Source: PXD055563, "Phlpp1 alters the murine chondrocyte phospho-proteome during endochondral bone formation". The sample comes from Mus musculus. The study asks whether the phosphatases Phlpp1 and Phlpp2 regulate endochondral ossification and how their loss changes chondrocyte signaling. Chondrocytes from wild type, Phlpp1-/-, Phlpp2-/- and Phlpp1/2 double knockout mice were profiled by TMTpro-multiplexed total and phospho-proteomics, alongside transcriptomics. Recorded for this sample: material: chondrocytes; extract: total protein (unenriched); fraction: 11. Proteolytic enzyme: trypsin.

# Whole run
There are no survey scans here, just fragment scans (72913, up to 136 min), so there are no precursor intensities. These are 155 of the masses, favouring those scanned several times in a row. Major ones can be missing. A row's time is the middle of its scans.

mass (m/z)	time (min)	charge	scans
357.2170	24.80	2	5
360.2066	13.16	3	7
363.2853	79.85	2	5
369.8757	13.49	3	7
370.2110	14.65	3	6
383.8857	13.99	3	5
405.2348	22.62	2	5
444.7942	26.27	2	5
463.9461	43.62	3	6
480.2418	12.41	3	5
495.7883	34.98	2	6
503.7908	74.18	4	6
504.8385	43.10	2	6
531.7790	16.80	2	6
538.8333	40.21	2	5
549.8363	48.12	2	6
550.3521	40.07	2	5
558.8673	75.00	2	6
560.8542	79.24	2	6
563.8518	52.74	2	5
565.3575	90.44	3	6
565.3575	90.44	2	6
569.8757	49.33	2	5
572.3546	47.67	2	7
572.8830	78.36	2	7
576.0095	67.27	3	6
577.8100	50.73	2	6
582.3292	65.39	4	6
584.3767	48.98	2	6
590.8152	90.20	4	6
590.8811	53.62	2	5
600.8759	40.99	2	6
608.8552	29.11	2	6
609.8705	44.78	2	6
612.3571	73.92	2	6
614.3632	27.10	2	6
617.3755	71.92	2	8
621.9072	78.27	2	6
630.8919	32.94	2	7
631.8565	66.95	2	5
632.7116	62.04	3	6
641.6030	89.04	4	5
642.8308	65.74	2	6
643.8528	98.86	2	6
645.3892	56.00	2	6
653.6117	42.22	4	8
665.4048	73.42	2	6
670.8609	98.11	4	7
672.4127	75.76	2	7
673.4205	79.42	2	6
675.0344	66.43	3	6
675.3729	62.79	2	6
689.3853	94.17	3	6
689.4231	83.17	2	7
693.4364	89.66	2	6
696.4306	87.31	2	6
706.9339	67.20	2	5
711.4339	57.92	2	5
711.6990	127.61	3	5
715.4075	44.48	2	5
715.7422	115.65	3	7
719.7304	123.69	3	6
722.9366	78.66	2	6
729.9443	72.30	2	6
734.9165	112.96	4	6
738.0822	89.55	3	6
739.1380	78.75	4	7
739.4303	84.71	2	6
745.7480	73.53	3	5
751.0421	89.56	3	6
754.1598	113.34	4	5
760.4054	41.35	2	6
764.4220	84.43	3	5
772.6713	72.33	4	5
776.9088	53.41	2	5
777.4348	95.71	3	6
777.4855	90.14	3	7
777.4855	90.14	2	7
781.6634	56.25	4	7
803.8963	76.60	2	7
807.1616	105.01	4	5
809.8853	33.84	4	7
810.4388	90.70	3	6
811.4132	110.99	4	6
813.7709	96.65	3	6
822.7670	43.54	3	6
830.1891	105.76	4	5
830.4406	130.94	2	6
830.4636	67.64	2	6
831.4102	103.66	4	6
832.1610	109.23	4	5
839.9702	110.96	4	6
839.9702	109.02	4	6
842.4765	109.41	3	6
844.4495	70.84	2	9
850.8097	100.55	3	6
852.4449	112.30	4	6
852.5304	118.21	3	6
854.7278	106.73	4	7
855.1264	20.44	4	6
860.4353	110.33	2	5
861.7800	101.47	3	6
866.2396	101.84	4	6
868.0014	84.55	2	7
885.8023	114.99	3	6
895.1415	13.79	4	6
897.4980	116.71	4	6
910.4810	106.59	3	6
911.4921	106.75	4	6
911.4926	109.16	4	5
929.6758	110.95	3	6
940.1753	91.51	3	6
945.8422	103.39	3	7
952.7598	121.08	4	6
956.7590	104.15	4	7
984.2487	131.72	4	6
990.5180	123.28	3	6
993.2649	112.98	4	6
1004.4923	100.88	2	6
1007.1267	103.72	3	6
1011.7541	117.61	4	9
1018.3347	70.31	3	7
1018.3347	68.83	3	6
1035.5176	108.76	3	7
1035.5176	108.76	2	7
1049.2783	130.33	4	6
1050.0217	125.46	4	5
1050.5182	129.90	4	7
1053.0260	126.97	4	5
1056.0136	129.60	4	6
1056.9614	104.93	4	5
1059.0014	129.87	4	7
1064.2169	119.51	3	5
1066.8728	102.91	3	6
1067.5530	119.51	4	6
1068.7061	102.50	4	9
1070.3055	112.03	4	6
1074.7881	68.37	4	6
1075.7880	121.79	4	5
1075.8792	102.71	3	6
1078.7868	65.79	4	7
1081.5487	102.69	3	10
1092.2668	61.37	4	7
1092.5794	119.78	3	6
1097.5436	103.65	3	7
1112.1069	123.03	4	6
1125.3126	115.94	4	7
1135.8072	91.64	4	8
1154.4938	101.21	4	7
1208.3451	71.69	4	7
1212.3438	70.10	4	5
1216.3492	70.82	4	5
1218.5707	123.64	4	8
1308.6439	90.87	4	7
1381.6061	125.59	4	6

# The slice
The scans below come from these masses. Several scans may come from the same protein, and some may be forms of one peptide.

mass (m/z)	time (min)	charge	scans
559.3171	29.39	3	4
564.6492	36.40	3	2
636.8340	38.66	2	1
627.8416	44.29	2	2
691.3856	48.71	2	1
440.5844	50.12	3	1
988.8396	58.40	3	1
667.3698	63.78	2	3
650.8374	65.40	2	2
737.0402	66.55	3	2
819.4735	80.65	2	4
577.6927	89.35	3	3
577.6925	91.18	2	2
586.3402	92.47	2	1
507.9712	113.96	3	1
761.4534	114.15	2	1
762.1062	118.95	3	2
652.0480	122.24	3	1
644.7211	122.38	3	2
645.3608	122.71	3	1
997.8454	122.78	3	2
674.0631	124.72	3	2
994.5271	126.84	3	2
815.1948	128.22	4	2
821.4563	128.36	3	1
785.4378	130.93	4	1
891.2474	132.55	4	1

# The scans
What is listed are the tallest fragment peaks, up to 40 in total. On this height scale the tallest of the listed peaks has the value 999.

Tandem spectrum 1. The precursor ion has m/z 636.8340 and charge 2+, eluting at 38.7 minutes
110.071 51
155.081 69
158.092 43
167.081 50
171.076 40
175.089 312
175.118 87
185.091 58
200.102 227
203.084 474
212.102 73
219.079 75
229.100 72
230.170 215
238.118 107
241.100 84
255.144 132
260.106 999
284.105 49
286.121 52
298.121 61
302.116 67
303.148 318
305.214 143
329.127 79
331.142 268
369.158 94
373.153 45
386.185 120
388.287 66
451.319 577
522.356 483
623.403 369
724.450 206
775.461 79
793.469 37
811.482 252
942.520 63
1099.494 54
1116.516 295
Assignments: 451.319 [y1 +K[TMTpro]], 522.356 [y2 +A], 623.403 [y3 +T], 724.450 [y4 +T], 811.482 [y5 +S], 942.520 [y6 +M], 203.084 [b2 +MA], 260.106 [b3 +G], 331.142 [b4 +A], 793.469 [y5-H2O], 175.089 [a2], 303.148 [a4], 200.102 [AGA internal], 219.079 [MS internal], 305.214 [whole tag]
Top candidate: MAGAMSTTAK[TMTpro], 99%
Protein: Charged multivesicular body protein 2b (Chmp2b, Q8BJF9)

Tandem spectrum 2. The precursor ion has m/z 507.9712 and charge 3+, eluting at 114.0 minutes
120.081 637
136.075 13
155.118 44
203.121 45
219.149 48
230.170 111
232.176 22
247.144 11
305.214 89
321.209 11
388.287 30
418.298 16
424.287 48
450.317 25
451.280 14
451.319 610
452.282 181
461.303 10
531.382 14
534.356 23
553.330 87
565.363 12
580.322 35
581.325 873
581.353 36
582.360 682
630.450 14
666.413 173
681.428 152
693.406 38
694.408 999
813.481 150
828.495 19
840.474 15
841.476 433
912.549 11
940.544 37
Assignments: 451.319 [y1 +K[TMTpro]], 582.360 [y2 +M], 681.428 [y3 +V], 828.495 [y4 +F], 452.282 [b1 +[TMTpro]-F], 581.325 [b2 +E], 694.408 [b3 +L], 841.476 [b4 +F], 940.544 [b5 +V], 424.287 [a1], 553.330 [a2], 666.413 [a3], 813.481 [a4], 912.549 [a5], 219.149 [FV-CO internal], 247.144 [FV internal], 120.081 [imm. F], 305.214 [whole tag]
Top candidate: [TMTpro]-FELFVMK[TMTpro], 99%
Protein: Lysine--tRNA ligase (Kars1, Q99MN1)

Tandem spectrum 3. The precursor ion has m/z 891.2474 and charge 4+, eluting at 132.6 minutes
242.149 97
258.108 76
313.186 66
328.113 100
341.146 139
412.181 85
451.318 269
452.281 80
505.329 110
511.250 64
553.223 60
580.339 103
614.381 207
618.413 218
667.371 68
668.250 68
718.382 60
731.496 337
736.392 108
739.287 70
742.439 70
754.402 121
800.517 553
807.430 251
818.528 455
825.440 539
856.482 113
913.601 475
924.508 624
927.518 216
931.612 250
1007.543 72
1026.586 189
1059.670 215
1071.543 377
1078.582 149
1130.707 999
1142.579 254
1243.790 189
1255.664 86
Assignments: 451.318 [y1 +K[TMTpro]], 614.381 [y2 +Y], 742.439 [y3 +Q], 856.482 [y4 +N], 927.518 [y5 +A], 1026.586 [y6 +V], 505.329 [b2 +[TMTpro]-TV], 618.413 [b3 +L], 731.496 [b4 +L], 818.528 [b5 +S], 931.612 [b6 +L], 1059.670 [b7 +Q], 1130.707 [b8 +A], 1243.790 [b9 +L], 800.517 [b5-H2O], 913.601 [b6-H2O], 242.149 [LQ internal], 313.186 [LQA internal], 328.113 [PDD internal], 341.146 [DPQ internal], 412.181 [PQDA internal], 511.250 [PQDAV internal], 553.223 [PDDPQ internal], 668.250 [PDDPQD internal]
Top candidate: [TMTpro]-TVLLSLQALLAAAEPDDPQDAVVANQYK[TMTpro], 99%
Protein: Ubiquitin-conjugating enzyme E2 K (Ube2k, P61087)

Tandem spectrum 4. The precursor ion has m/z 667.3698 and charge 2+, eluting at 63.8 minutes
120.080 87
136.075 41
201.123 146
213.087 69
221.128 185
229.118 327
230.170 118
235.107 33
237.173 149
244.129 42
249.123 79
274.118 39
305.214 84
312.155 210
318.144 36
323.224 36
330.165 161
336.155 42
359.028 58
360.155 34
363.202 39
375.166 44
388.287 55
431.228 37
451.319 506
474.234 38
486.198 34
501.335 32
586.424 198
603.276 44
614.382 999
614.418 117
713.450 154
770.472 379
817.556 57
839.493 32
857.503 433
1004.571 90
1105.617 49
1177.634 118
Assignments: 451.319 [y1 +K[TMTpro]], 614.382 [y2 +Y], 713.450 [y3 +V], 770.472 [y4 +G], 857.503 [y5 +S], 1004.571 [y6 +F], 1105.617 [y7 +T], 229.118 [b2 +VE], 330.165 [b3 +T], 839.493 [y5-H2O], 312.155 [b3-H2O], 603.276 [b6-H2O], 201.123 [a2], 221.128 [TF-CO internal], 235.107 [FS internal], 244.129 [SGV internal], 249.123 [TF internal], 318.144 [TFS-H2O internal], 336.155 [TFS internal], 120.080 [imm. F], 136.075 [imm. Y], 305.214 [whole tag]
Top candidate: VETFSGVYK[TMTpro], 99%
Protein: Small ribosomal subunit protein eS7 (Rps7, P62082)

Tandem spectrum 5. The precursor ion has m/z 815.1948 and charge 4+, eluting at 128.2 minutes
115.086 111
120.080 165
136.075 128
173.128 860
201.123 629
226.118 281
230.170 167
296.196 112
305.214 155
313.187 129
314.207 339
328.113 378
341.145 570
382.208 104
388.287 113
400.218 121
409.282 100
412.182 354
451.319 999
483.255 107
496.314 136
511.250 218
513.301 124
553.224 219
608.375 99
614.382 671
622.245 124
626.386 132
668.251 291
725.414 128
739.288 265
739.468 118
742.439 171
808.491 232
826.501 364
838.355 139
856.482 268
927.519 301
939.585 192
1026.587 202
Compared with scan 3, this peptide measures about 304.21 Da lighter. Recurring here: that scan's y1, y2, y3, y4, y5 and y6. Shifted by that mass: scan 3's b2 to 201.123, b3 to 314.207, b8 to 826.501, b9 to 939.585.
Assignments: 451.319 [y1 +K[TMTpro]], 614.382 [y2 +Y], 742.439 [y3 +Q], 856.482 [y4 +N], 927.519 [y5 +A], 1026.587 [y6 +V], 201.123 [b2 +TV], 314.207 [b3 +L], 826.501 [b8], 939.585 [b9 +L], 725.414 [y3-NH3], 296.196 [b3-H2O], 409.282 [b4-H2O], 496.314 [b5-H2O], 808.491 [b8-H2O], 173.128 [a2], 226.118 [PQ internal], 313.187 [LQA internal], 328.113 [PDD internal], 341.145 [DPQ internal], 400.218 [SLQA internal], 412.182 [PQDA internal], 511.250 [PQDAV internal], 553.224 [PDDPQ internal], 668.251 [PDDPQD internal], 136.075 [imm. Y], 305.214 [whole tag]
Top candidate: TVLLSLQALLAAAEPDDPQDAVVANQYK[TMTpro], 90%
Protein: Ubiquitin-conjugating enzyme E2 K (Ube2k, P61087)

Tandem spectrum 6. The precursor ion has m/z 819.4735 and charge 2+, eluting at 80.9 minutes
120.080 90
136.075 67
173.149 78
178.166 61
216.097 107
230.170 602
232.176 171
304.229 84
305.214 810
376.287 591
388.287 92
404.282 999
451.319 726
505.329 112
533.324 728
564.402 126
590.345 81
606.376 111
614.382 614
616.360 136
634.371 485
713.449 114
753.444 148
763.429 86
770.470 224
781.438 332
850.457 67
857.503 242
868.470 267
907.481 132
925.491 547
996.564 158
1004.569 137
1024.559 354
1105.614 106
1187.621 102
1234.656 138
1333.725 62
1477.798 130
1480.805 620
Compared with scan 4, the neutral mass is about 304.21 Da heavier. The peaks in common include scan 4's y1, y2, y3, y4, y5, y6 and y7. Moved by the same mass: that scan's b2 to 533.324, b3 to 634.371.
Assignments: 451.319 [y1 +K[TMTpro]], 614.382 [y2 +Y], 713.449 [y3 +V], 770.470 [y4 +G], 857.503 [y5 +S], 1004.569 [y6 +F], 1105.614 [y7 +T], 1234.656 [y8 +E], 404.282 [b1 +[TMTpro]-V], 533.324 [b2 +E], 634.371 [b3 +T], 781.438 [b4 +F], 868.470 [b5 +S], 925.491 [b6 +G], 1024.559 [b7 +V], 1187.621 [b8 +Y], 753.444 [y4-NH3], 616.360 [b3-H2O], 763.429 [b4-H2O], 850.457 [b5-H2O], 907.481 [b6-H2O], 376.287 [a1], 505.329 [a2], 606.376 [a3], 996.564 [a7], 120.080 [imm. F], 136.075 [imm. Y], 305.214 [whole tag]
Top candidate: [TMTpro]-VETFSGVYK[TMTpro], 99%
Protein: Small ribosomal subunit protein eS7 (Rps7, P62082)

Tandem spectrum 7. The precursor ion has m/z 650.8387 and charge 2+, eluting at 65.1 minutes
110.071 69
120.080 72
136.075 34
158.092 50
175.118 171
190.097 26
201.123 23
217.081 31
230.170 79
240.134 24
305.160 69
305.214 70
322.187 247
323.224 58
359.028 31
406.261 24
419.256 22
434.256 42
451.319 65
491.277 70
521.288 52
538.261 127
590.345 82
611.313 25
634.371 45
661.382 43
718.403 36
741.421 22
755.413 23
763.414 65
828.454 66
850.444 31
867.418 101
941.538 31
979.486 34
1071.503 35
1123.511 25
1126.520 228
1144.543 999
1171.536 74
Assignments: 175.118 [y1 +R], 322.187 [y2 +F], 538.261 [y4 +SE], 867.418 [y7 +SLE], 434.256 [b1 +[TMTpro]-E], 521.288 [b2 +S], 634.371 [b3 +L], 763.414 [b4 +E], 850.444 [b5 +S], 979.486 [b6 +E], 158.092 [y1-NH3], 305.160 [y2-NH3], 406.261 [a1], 120.080 [imm. F], 305.214 [whole tag]
Top candidate: [TMTpro]-ESLESEFR, 99%
Protein: Exocyst complex component 7 (Exoc7, O35250)

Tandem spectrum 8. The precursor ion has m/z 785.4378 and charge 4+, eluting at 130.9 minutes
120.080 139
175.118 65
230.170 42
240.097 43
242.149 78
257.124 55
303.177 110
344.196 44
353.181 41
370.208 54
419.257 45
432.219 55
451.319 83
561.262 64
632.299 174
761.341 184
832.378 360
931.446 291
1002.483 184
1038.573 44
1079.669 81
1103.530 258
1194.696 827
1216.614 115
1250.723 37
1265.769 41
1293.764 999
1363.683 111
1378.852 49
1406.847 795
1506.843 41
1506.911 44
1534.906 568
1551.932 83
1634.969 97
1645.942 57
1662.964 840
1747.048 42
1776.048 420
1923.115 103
Assignments: 175.118 [y1 +R], 303.177 [y2 +Q], 432.219 [y3 +E], 561.262 [y4 +E], 632.299 [y5 +A], 761.341 [y6 +E], 832.378 [y7 +A], 931.446 [y8 +V], 1002.483 [y9 +A], 1103.530 [y10 +T], 1216.614 [y11 +L], 1363.683 [y12 +F], 419.257 [b1 +[TMTpro]-N], 1079.669 [b4 +LDK[TMTpro]], 1194.696 [b5 +D], 1293.764 [b6 +V], 1406.847 [b7 +L], 1534.906 [b8 +Q], 1662.964 [b9 +Q], 1776.048 [b10 +L], 1923.115 [b11 +F], 1645.942 [b9-NH3], 1265.769 [a6], 1378.852 [a7], 1506.911 [a8], 1634.969 [a9], 242.149 [LQ internal], 257.124 [QQ internal], 370.208 [LQQ internal], 120.080 [imm. F]
Top candidate: [TMTpro]-NLDK[TMTpro]DVLQQLFLTAVAEAEEQR, 99%
Protein: Zinc-regulated GTPase metalloprotein activator 1 (Zng1, Q8VEH6)

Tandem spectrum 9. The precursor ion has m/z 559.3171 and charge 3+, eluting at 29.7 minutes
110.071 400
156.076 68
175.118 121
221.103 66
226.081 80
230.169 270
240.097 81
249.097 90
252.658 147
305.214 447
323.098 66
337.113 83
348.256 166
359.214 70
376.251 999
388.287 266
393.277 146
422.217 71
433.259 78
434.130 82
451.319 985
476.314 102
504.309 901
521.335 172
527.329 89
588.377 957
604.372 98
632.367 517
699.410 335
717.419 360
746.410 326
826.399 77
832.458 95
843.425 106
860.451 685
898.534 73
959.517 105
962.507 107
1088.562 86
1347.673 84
Assignments: 451.319 [y1 +K[TMTpro]], 588.377 [y2 +H], 717.419 [y3 +E], 359.214 [y3(2+)], 376.251 [b1 +[TMTpro]-A], 504.309 [b2 +Q], 632.367 [b3 +Q], 746.410 [b4 +N], 860.451 [b5 +N], 959.517 [b6 +V], 1088.562 [b7 +E], 699.410 [y3-H2O], 843.425 [b5-NH3], 348.256 [a1], 476.314 [a2], 604.372 [a3], 832.458 [a5], 110.071 [imm. H], 305.214 [whole tag]
Top candidate: [TMTpro]-AQQNNVEHK[TMTpro], 99%
Protein: Small ribosomal subunit protein eS7 (Rps7, P62082)

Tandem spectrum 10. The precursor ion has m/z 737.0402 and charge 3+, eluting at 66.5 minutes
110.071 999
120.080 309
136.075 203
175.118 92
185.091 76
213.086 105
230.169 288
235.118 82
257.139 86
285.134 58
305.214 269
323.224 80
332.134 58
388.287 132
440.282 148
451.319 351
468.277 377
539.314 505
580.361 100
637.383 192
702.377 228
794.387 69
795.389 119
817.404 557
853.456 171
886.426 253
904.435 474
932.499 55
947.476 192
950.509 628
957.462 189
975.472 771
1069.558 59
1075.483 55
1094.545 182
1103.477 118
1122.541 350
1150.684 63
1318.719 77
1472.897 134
Assignments: 451.319 [y1 +K[TMTpro]], 580.361 [y2 +E], 637.383 [y3 +G], 853.456 [y5 +DT], 950.509 [y6 +P], 468.277 [b1 +[TMTpro]-Y], 539.314 [b2 +A], 702.377 [b3 +Y], 817.404 [b4 +D], 904.435 [b5 +S], 975.472 [b6 +A], 1122.541 [b7 +F], 932.499 [y6-H2O], 1069.558 [y7-H2O], 886.426 [b5-H2O], 957.462 [b6-H2O], 440.282 [a1], 947.476 [a6], 1094.545 [a7], 185.091 [PD-CO internal], 213.086 [PD internal], 235.118 [HP internal], 257.139 [FH-CO internal], 285.134 [FH internal], 110.071 [imm. H], 120.080 [imm. F], 136.075 [imm. Y], 305.214 [whole tag]
Top candidate: [TMTpro]-YAYDSAFHPDTGEK[TMTpro], 99%
Protein: Sideroflexin-1 (Sfxn1, Q99JR1)

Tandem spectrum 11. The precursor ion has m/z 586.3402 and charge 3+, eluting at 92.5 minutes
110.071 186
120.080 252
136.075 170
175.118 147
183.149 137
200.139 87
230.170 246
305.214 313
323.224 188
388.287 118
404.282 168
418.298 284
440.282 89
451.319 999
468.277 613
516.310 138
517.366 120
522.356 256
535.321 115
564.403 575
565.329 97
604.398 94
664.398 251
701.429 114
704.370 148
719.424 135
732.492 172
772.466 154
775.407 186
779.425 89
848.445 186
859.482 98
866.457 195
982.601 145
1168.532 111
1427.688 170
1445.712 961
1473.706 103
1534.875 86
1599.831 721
Assignments: 175.118 [y1 +R], 701.429 [y7], 772.466 [y8 +A], 982.601 [y10 +PL], 516.310 [b3 +[TMTpro]-GPG], 704.370 [b5 +MG], 775.407 [b6 +A], 305.214 [whole tag]
Top candidate: [TMTpro]-GPGMGAPLASVAVVAR, 90%
Protein: tRNA N6-adenosine threonylcarbamoyltransferase (Osgep, Q8BWU5)

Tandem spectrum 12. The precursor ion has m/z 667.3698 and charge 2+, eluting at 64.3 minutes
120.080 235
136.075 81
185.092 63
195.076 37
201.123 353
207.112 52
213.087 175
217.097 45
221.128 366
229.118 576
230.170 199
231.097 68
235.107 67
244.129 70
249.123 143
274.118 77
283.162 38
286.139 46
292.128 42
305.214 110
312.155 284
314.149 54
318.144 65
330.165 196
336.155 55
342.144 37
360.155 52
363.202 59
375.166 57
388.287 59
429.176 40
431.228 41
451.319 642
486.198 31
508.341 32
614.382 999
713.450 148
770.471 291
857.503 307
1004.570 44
Same precursor as scan 4. Shared peaks include scan 4's b2, b3, y1, y2, y3, y4, y5 and y6.
Assignments: 451.319 [y1 +K[TMTpro]], 614.382 [y2 +Y], 713.450 [y3 +V], 770.471 [y4 +G], 857.503 [y5 +S], 1004.570 [y6 +F], 229.118 [b2 +VE], 330.165 [b3 +T], 312.155 [b3-H2O], 201.123 [a2], 207.112 [FS-CO internal], 213.087 [ET-H2O internal], 217.097 [FS-H2O internal], 221.128 [TF-CO internal], 231.097 [ET internal], 235.107 [FS internal], 244.129 [SGV internal], 249.123 [TF internal], 274.118 [FSG-H2O internal], 292.128 [FSG internal], 318.144 [TFS-H2O internal], 336.155 [TFS internal], 120.080 [imm. F], 136.075 [imm. Y], 305.214 [whole tag]
Top candidate: VETFSGVYK[TMTpro], 99%
Protein: Small ribosomal subunit protein eS7 (Rps7, P62082)

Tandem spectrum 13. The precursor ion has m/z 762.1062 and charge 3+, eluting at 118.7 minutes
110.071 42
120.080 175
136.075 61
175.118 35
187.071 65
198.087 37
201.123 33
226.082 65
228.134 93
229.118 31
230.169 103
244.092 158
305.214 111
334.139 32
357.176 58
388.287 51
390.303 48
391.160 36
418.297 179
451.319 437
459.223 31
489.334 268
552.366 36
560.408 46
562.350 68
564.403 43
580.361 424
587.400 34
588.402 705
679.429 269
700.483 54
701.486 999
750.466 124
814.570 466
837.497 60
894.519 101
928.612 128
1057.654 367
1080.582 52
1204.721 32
Assignments: 451.319 [y1 +K[TMTpro]], 580.361 [y2 +E], 679.429 [y3 +V], 750.466 [y4 +A], 837.497 [y5 +S], 894.519 [y6 +G], 1080.582 [y8 +GE], 418.297 [b1 +[TMTpro]-I], 489.334 [b2 +A], 588.402 [b3 +V], 701.486 [b4 +I], 814.570 [b5 +L], 928.612 [b6 +N], 1057.654 [b7 +E], 1204.721 [b8 +F], 562.350 [y2-H2O], 390.303 [a1], 560.408 [a3], 187.071 [GE internal], 201.123 [VE-CO internal], 226.082 [NE-H2O internal], 228.134 [LN internal], 229.118 [VE internal], 244.092 [NE internal], 334.139 [EFG internal], 357.176 [LNE internal], 391.160 [NEF internal], 120.080 [imm. F], 305.214 [whole tag]
Top candidate: [TMTpro]-IAVILNEFGEGSAVEK[TMTpro], 99%
Protein: Zinc-regulated GTPase metalloprotein activator 1 (Zng1, Q8VEH6)

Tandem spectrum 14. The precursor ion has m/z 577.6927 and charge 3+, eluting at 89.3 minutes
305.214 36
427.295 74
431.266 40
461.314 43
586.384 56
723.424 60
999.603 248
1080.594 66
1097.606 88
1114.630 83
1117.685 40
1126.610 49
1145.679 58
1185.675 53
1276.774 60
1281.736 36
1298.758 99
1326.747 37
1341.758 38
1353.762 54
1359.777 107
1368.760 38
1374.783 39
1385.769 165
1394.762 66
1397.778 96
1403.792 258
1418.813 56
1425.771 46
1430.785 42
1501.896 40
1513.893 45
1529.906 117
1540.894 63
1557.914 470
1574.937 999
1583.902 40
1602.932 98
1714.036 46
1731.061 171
Assignments: no assignments
Top candidate: no confident match

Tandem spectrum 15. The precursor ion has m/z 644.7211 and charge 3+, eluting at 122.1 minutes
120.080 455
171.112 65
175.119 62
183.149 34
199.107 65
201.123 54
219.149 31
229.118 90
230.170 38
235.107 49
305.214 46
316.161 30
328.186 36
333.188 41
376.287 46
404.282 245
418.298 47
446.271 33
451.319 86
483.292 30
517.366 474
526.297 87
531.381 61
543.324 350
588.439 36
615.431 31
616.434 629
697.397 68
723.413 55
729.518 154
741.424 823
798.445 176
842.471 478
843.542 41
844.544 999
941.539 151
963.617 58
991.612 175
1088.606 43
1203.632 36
Assignments: 175.119 [y1 +R], 333.188 [y3 +GT], 446.271 [y4 +L], 543.324 [y5 +P], 741.424 [y7 +PT], 842.471 [y8 +T], 941.539 [y9 +V], 1088.606 [y10 +F], 1203.632 [y11 +D], 404.282 [b1 +[TMTpro]-V], 517.366 [b2 +L], 616.434 [b3 +V], 729.518 [b4 +L], 844.544 [b5 +D], 991.612 [b6 +F], 316.161 [y3-NH3], 526.297 [y5-NH3], 723.413 [y7-H2O], 376.287 [a1], 588.439 [a3], 963.617 [a6], 171.112 [LG internal], 199.107 [TP internal], 201.123 [VT internal], 229.118 [LD internal], 328.186 [VLD internal], 120.080 [imm. F], 305.214 [whole tag]
Top candidate: [TMTpro]-VLVLDFVTPTPLGTR, 99%
Protein: Thioredoxin reductase 1, cytoplasmic (Txnrd1, Q9JMH6)

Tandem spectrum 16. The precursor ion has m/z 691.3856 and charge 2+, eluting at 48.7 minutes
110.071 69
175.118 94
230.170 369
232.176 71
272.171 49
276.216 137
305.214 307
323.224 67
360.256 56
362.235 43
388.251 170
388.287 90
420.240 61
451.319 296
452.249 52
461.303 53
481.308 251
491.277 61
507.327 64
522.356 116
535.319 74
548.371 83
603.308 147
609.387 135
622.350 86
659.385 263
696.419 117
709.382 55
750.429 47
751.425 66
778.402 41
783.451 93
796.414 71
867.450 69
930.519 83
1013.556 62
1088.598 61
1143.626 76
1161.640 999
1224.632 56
Assignments: 451.319 [y1 +K[TMTpro]], 522.356 [y2 +A], 609.387 [y3 +S], 696.419 [y4 +S], 783.451 [y5 +S], 930.519 [y6 +F], 452.249 [b1 +[TMTpro]-M[Oxidation]], 535.319 [b2-CH4SO], 622.350 [b3-CH4SO], 709.382 [b4-CH4SO], 796.414 [b5-CH4SO], 867.450 [b6-CH4SO], 659.385 [prec-CH4SO(2+)], 305.214 [whole tag]
Top candidate: [TMTpro]-M[Oxidation]FSSSAK[TMTpro], 99%
Protein: Small ribosomal subunit protein eS7 (Rps7, P62082)

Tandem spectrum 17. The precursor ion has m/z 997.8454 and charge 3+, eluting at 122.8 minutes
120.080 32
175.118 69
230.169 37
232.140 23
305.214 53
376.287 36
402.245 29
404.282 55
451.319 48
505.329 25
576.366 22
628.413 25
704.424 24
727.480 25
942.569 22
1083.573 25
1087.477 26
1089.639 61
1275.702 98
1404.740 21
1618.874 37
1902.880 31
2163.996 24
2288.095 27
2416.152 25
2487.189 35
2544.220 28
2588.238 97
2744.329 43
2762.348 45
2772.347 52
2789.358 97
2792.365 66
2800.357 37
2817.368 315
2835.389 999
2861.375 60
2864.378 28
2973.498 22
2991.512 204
Assignments: 175.118 [y1 +R], 232.140 [y2 +G], 402.245 [y4 +AV], 628.413 [y6 +LL], 727.480 [y7 +V], 942.569 [y9 +NT], 1089.639 [y10 +F], 1275.702 [y12 +GE], 1404.740 [y13 +E], 1618.874 [y15 +TI], 2288.095 [y21], 2416.152 [y22 +Q], 2487.189 [y23 +A], 2588.238 [y24 +T], 404.282 [b1 +[TMTpro]-V], 505.329 [b2 +T], 576.366 [b3 +A], 704.424 [b4 +Q], 1902.880 [b15], 2163.996 [b17 +FN], 2800.357 [b24-NH3], 376.287 [a1], 2991.512 [prec], 120.080 [imm. F], 305.214 [whole tag]
Top candidate: [TMTpro]-VTAQSTNSEETIEGEFNTVLLAVGR with a sodium ion in place of a proton (+21.982 Da); the site is not settled, 90%
Protein: Thioredoxin reductase 1, cytoplasmic (Txnrd1, Q9JMH6)

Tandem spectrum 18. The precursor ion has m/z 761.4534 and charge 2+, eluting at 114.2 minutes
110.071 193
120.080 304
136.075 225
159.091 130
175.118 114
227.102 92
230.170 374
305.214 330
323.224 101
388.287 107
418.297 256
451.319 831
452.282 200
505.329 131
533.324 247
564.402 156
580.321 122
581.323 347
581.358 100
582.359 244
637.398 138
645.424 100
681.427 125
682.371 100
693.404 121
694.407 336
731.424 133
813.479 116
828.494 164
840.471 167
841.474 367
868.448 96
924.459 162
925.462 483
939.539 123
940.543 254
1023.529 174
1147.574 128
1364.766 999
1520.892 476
The same neutral mass as scan 2, in a different charge state and at about the same time. Shared peaks include that scan's b2, b3, b4, b5, y1, y2, y3 and y4.
Assignments: 451.319 [y1 +K[TMTpro]], 582.359 [y2 +M], 681.427 [y3 +V], 828.494 [y4 +F], 452.282 [b1 +[TMTpro]-F], 581.323 [b2 +E], 694.407 [b3 +L], 841.474 [b4 +F], 940.543 [b5 +V], 813.479 [a4], 120.080 [imm. F], 305.214 [whole tag]
Top candidate: [TMTpro]-FELFVMK[TMTpro], 99%
Protein: Lysine--tRNA ligase (Kars1, Q99MN1)

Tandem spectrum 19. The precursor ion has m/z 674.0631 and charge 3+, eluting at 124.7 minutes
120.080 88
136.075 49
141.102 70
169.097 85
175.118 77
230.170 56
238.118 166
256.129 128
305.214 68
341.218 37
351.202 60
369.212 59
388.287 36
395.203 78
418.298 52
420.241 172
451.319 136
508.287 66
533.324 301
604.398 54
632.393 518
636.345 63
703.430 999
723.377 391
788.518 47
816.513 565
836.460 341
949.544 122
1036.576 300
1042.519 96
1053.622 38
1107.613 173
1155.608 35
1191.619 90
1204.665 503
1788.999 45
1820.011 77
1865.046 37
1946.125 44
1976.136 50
Assignments: 175.118 [y1 +R], 395.203 [y3 +GY], 508.287 [y4 +I], 636.345 [y5 +Q], 723.377 [y6 +S], 836.460 [y7 +I], 949.544 [y8 +L], 1036.576 [y9 +S], 1107.613 [y10 +A], 1204.665 [y11 +P], 420.241 [b1 +[TMTpro]-D], 533.324 [b2 +L], 632.393 [b3 +V], 703.430 [b4 +A], 816.513 [b5 +L], 1053.622 [b8-H2O], 604.398 [a3], 788.518 [a5], 141.102 [PA-CO internal], 169.097 [PA internal], 238.118 [PAS-H2O internal], 256.129 [PAS internal], 369.212 [LPAS internal], 136.075 [imm. Y], 305.214 [whole tag]
Top candidate: [TMTpro]-DLVALPASLISQIGYR, 99%
Protein: Nucleus accumbens-associated protein 2 (Nacc2, Q9DCM7)

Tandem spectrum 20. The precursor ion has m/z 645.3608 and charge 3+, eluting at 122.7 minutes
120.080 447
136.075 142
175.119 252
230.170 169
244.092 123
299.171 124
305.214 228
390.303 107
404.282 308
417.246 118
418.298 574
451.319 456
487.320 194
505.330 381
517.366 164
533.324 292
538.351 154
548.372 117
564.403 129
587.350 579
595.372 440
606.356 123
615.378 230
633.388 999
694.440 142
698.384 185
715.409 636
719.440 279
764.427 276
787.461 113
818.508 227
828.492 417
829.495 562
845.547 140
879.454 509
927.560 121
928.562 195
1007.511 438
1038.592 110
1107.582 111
Assignments: 175.119 [y1 +R], 417.246 [y3 +IE], 587.350 [y5 +GL], 715.409 [y6 +Q], 828.492 [y7 +I], 927.560 [y8 +V], 418.298 [b1 +[TMTpro]-L], 505.330 [b2 +S], 633.388 [b3 +Q], 764.427 [b4 +M], 879.454 [b5 +D], 1007.511 [b6 +Q], 698.384 [y6-NH3], 1038.592 [y9-NH3], 487.320 [b2-H2O], 615.378 [b3-H2O], 390.303 [a1], 244.092 [DQ internal], 299.171 [IQG internal], 305.214 [whole tag]
Top candidate: [TMTpro]-LSQMDQVIQGLIER, 99%
Protein: GPI ethanolamine phosphate transferase 3, catalytic subunit (Pigo, Q9JJI6)

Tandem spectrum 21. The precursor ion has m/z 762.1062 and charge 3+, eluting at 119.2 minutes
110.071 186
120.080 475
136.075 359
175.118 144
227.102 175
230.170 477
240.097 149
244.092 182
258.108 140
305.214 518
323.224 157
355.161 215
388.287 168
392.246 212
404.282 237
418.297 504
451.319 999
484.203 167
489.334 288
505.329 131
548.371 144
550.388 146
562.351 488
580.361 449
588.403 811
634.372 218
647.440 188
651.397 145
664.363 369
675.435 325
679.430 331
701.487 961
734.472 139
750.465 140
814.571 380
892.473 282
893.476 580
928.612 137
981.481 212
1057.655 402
The same precursor as scan 13 and at about the same time. Recurring here: that scan's b4, b5, b6, b7, y1, y2, y3 and y4.
Assignments: 451.319 [y1 +K[TMTpro]], 580.361 [y2 +E], 679.430 [y3 +V], 750.465 [y4 +A], 418.297 [b1 +[TMTpro]-I], 489.334 [b2 +A], 588.403 [b3 +V], 701.487 [b4 +I], 814.571 [b5 +L], 928.612 [b6 +N], 1057.655 [b7 +E], 562.351 [y2-H2O], 244.092 [NE internal], 120.080 [imm. F], 305.214 [whole tag]
Top candidate: [TMTpro]-IAVILNEFGEGSAVEK[TMTpro], 99%
Protein: Zinc-regulated GTPase metalloprotein activator 1 (Zng1, Q8VEH6)

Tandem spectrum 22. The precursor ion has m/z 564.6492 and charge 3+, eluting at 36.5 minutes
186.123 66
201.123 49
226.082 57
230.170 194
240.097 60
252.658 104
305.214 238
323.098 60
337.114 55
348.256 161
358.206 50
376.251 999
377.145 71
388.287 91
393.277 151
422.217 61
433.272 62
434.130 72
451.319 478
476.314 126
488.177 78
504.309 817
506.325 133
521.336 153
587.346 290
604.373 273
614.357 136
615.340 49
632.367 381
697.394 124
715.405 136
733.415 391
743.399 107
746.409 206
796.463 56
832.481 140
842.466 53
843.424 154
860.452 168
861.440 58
Compared with scan 9, this peptide measures about 16.00 Da heavier. The peaks in common include scan 9's b1, b2, b3, b4, b5 and y1. Shifted by that mass: that scan's y2 to 604.373, y3 to 733.415.
Assignments: 451.319 [y1 +K[TMTpro]], 604.373 [y2 +H[Oxidation]], 733.415 [y3 +E], 832.481 [y4 +V], 376.251 [b1 +[TMTpro]-A], 504.309 [b2 +Q], 632.367 [b3 +Q], 746.409 [b4 +N], 860.452 [b5 +N], 587.346 [y2-NH3], 715.405 [y3-H2O], 358.206 [y3-H2O(2+)], 614.357 [b3-H2O], 615.340 [b3-NH3], 843.424 [b5-NH3], 348.256 [a1], 476.314 [a2], 305.214 [whole tag]
Top candidate: [TMTpro]-AQQNNVEH[Oxidation]K[TMTpro], 75%
Protein: Small ribosomal subunit protein eS7 (Rps7, P62082), if the peptide is right

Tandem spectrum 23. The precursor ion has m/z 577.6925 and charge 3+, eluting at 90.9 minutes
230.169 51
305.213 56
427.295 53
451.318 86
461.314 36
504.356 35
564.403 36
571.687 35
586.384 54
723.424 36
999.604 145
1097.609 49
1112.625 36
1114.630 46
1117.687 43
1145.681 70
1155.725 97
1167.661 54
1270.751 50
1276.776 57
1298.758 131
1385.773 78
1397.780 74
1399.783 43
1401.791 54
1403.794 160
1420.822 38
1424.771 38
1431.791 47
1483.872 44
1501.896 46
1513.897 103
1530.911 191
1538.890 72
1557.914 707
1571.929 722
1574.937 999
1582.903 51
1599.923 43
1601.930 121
Assignments: no assignments
Top candidate: no peptide assigned

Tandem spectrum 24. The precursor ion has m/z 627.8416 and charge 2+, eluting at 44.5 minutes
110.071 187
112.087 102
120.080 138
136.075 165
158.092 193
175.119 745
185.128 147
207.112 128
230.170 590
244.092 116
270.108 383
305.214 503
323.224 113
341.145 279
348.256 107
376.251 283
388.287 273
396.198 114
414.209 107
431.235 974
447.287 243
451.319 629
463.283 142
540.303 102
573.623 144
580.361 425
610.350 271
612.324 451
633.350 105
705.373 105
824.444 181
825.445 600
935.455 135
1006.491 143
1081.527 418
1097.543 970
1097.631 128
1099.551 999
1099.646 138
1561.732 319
Assignments: 175.119 [y1 +R], 431.235 [y3 +QQ], 463.283 [b2 +[TMTpro]-GT], 610.350 [b3 +F], 824.444 [b5 +VD], 158.092 [y1-NH3], 414.209 [y3-NH3], 112.087 [imm. R-NH3], 120.080 [imm. F], 305.214 [whole tag]
Top candidate: [TMTpro]-GTFVDQQR, 95%
Protein: Prenylated Rab acceptor protein 1 (Rabac1, Q9Z0S9)

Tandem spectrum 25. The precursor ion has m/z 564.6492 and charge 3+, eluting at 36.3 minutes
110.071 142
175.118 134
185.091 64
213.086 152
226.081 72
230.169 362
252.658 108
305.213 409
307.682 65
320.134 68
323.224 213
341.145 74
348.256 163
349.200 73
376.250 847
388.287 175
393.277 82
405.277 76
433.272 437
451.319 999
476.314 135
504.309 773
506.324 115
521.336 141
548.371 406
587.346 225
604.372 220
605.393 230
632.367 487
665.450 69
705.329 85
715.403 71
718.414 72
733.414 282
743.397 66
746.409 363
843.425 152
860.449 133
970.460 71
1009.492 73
Relative to scan 9, the neutral mass is about 16.00 Da heavier. Recurring here: scan 9's b1, b2, b3, b4, b5 and y1. Shifted by that mass: scan 9's y2 to 604.372, y3 to 733.414.
Assignments: 451.319 [y1 +K[TMTpro]], 604.372 [y2 +H[Oxidation]], 733.414 [y3 +E], 376.250 [b1 +[TMTpro]-A], 504.309 [b2 +Q], 632.367 [b3 +Q], 746.409 [b4 +N], 860.449 [b5 +N], 587.346 [y2-NH3], 715.403 [y3-H2O], 843.425 [b5-NH3], 348.256 [a1], 476.314 [a2], 718.414 [a4], 110.071 [imm. H], 305.213 [whole tag]
Top candidate: [TMTpro]-AQQNNVEH[Oxidation]K[TMTpro], 75%
Protein: Small ribosomal subunit protein eS7 (Rps7, P62082), if the peptide is right

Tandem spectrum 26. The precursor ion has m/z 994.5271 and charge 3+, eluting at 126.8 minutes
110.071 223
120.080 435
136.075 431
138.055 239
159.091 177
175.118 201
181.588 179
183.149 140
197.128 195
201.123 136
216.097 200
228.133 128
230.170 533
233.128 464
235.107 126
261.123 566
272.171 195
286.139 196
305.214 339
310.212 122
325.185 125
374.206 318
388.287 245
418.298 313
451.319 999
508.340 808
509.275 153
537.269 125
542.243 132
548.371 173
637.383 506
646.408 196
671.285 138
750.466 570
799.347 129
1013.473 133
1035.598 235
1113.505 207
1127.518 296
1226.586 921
Assignments: 451.319 [y1 +K[TMTpro]], 508.340 [y2 +G], 637.383 [y3 +E], 750.466 [y4 +L], 1035.598 [y7 +GDI], 310.212 [b3 +IPV], 1013.473 [b9], 1127.518 [b10 +N], 1226.586 [b11 +V], 183.149 [a2], 197.128 [PV internal], 201.123 [VT internal], 216.097 [TN internal], 233.128 [PY-CO internal], 235.107 [YA internal], 261.123 [PY internal], 286.139 [IGD internal], 374.206 [PYI internal], 537.269 [PYIY internal], 542.243 [PVTDE internal], 671.285 [PVTDEE internal], 136.075 [imm. Y], 305.214 [whole tag]
Top candidate: IPVTDEEQTNVPYIYAIGDILEGK[TMTpro], 90%
Protein: Thioredoxin reductase 1, cytoplasmic (Txnrd1, Q9JMH6)

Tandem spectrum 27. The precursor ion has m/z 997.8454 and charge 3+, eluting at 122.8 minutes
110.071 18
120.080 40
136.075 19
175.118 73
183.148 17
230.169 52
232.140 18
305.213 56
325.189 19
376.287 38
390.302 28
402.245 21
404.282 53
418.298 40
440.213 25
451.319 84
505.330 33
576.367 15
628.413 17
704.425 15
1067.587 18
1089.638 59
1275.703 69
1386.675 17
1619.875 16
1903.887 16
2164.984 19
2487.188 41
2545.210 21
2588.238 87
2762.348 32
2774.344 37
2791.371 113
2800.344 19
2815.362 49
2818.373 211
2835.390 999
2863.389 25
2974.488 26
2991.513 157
Assignments: 175.118 [y1 +R], 232.140 [y2 +G], 402.245 [y4 +AV], 628.413 [y6 +LL], 1089.638 [y10], 1275.703 [y12 +GE], 2487.188 [y23], 2588.238 [y24 +T], 404.282 [b1 +[TMTpro]-V], 505.330 [b2 +T], 576.367 [b3 +A], 704.425 [b4 +Q], 376.287 [a1], 2991.513 [prec], 120.080 [imm. F], 305.213 [whole tag]
Top candidate: [TMTpro]-VTAQSTNSEETIEGEFNTVLLAVGR and a sodium ion in place of a proton (+21.982 Da), position not fixed by the fragments, 40%
Protein: Thioredoxin reductase 1, cytoplasmic (Txnrd1, Q9JMH6), if the peptide is right

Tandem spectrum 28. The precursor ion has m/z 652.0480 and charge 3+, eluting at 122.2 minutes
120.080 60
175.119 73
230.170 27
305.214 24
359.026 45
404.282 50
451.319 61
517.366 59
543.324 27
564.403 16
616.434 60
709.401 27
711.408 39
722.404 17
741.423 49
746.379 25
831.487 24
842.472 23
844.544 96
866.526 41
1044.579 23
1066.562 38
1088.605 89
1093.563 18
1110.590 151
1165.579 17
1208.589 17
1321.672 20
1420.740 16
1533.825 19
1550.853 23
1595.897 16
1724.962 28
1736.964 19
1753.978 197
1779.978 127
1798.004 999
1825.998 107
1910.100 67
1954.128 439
Against scan 15, the neutral mass is about 21.98 Da heavier. The peaks in common include scan 15's b1, b2, b3, y1, y5, y7, y8 and y10. Shifted by that mass: scan 15's b5 to 866.526.
Assignments: 175.119 [y1 +R], 543.324 [y5], 741.423 [y7 +PT], 842.472 [y8 +T], 1088.605 [y10 +FV], 1550.853 [y14], 404.282 [b1 +[TMTpro]-V], 517.366 [b2 +L], 616.434 [b3 +V], 866.526 [b5 +LD[Cation:Na]], 1208.589 [y11-NH3], 1321.672 [y12-NH3], 1420.740 [y13-NH3], 1533.825 [y14-NH3], 1954.128 [prec], 120.080 [imm. F], 305.214 [whole tag]
Top candidate: [TMTpro]-VLVLDFVTPTPLGTR + a sodium ion in place of a proton (+21.982 Da) (site open), 90%
Protein: Thioredoxin reductase 1, cytoplasmic (Txnrd1, Q9JMH6)

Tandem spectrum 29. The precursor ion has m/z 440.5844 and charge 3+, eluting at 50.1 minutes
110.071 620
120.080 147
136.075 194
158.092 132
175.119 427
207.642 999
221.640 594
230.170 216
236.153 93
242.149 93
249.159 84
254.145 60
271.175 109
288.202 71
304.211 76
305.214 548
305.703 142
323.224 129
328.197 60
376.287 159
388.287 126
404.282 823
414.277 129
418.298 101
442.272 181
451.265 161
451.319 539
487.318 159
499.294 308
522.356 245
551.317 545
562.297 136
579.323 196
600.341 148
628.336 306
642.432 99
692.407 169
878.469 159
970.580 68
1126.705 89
Assignments: 175.119 [y1 +R], 288.202 [y2 +L], 451.265 [y3 +Y], 579.323 [y4 +Q], 692.407 [y5 +L], 878.469 [y7 +GE], 442.272 [b1 +[TMTpro]-H], 221.640 [b1(2+)], 499.294 [b2 +G], 628.336 [b3 +E], 158.092 [y1-NH3], 271.175 [y2-NH3], 562.297 [y4-NH3], 414.277 [a1], 600.341 [a3], 242.149 [LQ internal], 110.071 [imm. H], 136.075 [imm. Y], 305.214 [whole tag]
Top candidate: [TMTpro]-HGELQYLR, 99%
Protein: Thymidylate synthase (Tyms, P07607)

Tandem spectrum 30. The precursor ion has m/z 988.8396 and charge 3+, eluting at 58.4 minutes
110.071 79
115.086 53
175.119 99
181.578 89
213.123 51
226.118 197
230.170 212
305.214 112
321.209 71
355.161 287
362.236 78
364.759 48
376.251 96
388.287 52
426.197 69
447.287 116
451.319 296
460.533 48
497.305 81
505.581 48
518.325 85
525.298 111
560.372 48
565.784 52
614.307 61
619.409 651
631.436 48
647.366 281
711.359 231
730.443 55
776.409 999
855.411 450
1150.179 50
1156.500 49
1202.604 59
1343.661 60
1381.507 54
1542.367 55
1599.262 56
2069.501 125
Assignments: 451.319 [y1 +K[TMTpro]], 619.409 [y3 +PA], 376.251 [b1 +[TMTpro]-A], 447.287 [b2 +A], 518.325 [b3 +A], 647.366 [b4 +E], 776.409 [b5 +E], 1343.661 [b11], 730.443 [y4-NH3], 226.118 [PQ internal], 355.161 [EPQ internal], 426.197 [PQEA internal], 305.214 [whole tag]
Top candidate: [TMTpro]-AAAEEPQEAAAASDGTAESGVQPAK[TMTpro], 90%
Protein: Ribosome production factor 1 (Rpf1, Q7TND5)

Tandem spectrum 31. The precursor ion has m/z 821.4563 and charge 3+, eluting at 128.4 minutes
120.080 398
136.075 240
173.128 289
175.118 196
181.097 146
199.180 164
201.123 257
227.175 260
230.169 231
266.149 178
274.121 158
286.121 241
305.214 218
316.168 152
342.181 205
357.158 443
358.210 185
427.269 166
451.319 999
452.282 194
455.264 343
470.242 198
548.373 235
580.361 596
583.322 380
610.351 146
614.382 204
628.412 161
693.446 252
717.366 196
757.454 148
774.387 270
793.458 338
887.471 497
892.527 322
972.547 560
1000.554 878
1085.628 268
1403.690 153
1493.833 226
Assignments: 451.319 [y1 +K[TMTpro]], 580.361 [y2 +E], 693.446 [y3 +L], 1493.833 [y10], 227.175 [b2 +IL], 199.180 [a2], 274.121 [MAA internal], 286.121 [PGM internal], 316.168 [LMA internal], 342.181 [PPF internal], 357.158 [APGM internal], 358.210 [PFI internal], 455.264 [IPPF internal], 470.242 [PGMAI internal], 120.080 [imm. F], 305.214 [whole tag]
Top candidate: ILMAAPGMAIPPFIMNTLEK[TMTpro], 90%
Protein: Sideroflexin-1 (Sfxn1, Q99JR1)

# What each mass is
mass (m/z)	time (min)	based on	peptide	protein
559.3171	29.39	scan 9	[TMTpro]-AQQNNVEHK[TMTpro]	Rps7
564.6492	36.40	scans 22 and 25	[TMTpro]-AQQNNVEH[Oxidation]K[TMTpro] (uncertain)	Rps7, if the peptide is right
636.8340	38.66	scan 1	MAGAMSTTAK[TMTpro]	Chmp2b
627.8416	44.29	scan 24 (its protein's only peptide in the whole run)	[TMTpro]-GTFVDQQR	Rabac1 (rests on one peptide)
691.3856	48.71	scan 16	[TMTpro]-M[Oxidation]FSSSAK[TMTpro]	Rps7
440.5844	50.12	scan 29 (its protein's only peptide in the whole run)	[TMTpro]-HGELQYLR	Tyms (rests on one peptide)
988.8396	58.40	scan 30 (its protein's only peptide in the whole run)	[TMTpro]-AAAEEPQEAAAASDGTAESGVQPAK[TMTpro]	Rpf1 (rests on one peptide)
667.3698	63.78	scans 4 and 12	VETFSGVYK[TMTpro]	Rps7
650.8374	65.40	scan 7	[TMTpro]-ESLESEFR	Exoc7
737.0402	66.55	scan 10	[TMTpro]-YAYDSAFHPDTGEK[TMTpro]	Sfxn1
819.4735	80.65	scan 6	[TMTpro]-VETFSGVYK[TMTpro]	Rps7
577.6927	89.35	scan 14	no label	-
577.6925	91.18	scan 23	no label	-
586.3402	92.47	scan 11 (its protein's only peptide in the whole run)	[TMTpro]-GPGMGAPLASVAVVAR	Osgep (rests on one peptide)
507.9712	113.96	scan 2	[TMTpro]-FELFVMK[TMTpro]	Kars1
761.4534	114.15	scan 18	[TMTpro]-FELFVMK[TMTpro]	Kars1
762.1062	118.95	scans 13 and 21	[TMTpro]-IAVILNEFGEGSAVEK[TMTpro]	Zng1
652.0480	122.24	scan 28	[TMTpro]-VLVLDFVTPTPLGTR and a sodium ion in place of a proton (+21.982 Da), position not fixed by the fragments	Txnrd1
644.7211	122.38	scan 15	[TMTpro]-VLVLDFVTPTPLGTR	Txnrd1
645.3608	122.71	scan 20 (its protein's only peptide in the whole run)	[TMTpro]-LSQMDQVIQGLIER	Pigo (rests on one peptide)
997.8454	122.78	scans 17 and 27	[TMTpro]-VTAQSTNSEETIEGEFNTVLLAVGR and a sodium ion in place of a proton (+21.982 Da), position not fixed by the fragments	Txnrd1
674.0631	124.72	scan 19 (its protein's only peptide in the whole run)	[TMTpro]-DLVALPASLISQIGYR	Nacc2 (rests on one peptide)
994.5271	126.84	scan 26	IPVTDEEQTNVPYIYAIGDILEGK[TMTpro]	Txnrd1
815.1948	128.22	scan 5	TVLLSLQALLAAAEPDDPQDAVVANQYK[TMTpro]	Ube2k
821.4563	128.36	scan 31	ILMAAPGMAIPPFIMNTLEK[TMTpro]	Sfxn1
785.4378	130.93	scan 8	[TMTpro]-NLDK[TMTpro]DVLQQLFLTAVAEAEEQR	Zng1
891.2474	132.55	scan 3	[TMTpro]-TVLLSLQALLAAAEPDDPQDAVVANQYK[TMTpro]	Ube2k

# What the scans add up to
- Scans 4, 6, 9, 12 and 16: 3 peptides of Small ribosomal subunit protein eS7 (Rps7, P62082). These scans cover residues 1-7 and 161-178 of its 194 residues. Scans 22 and 25 may belong here too.
- Scans 8, 13 and 21: 2 peptides of Zinc-regulated GTPase metalloprotein activator 1 (Zng1, Q8VEH6). These scans cover residues 69-84 and 360-381 of its 393 residues.
- Scans 10 and 31: 2 peptides of Sideroflexin-1 (Sfxn1, Q99JR1). These scans cover residues 73-86 and 234-253 of its 322 residues.
- Scans 15, 17, 26 and 28: 3 peptides of Thioredoxin reductase 1, cytoplasmic (Txnrd1, Q9JMH6). These scans cover residues 152-166, 383-407 and 430-453 of its 613 residues. Scan 27 may belong here too.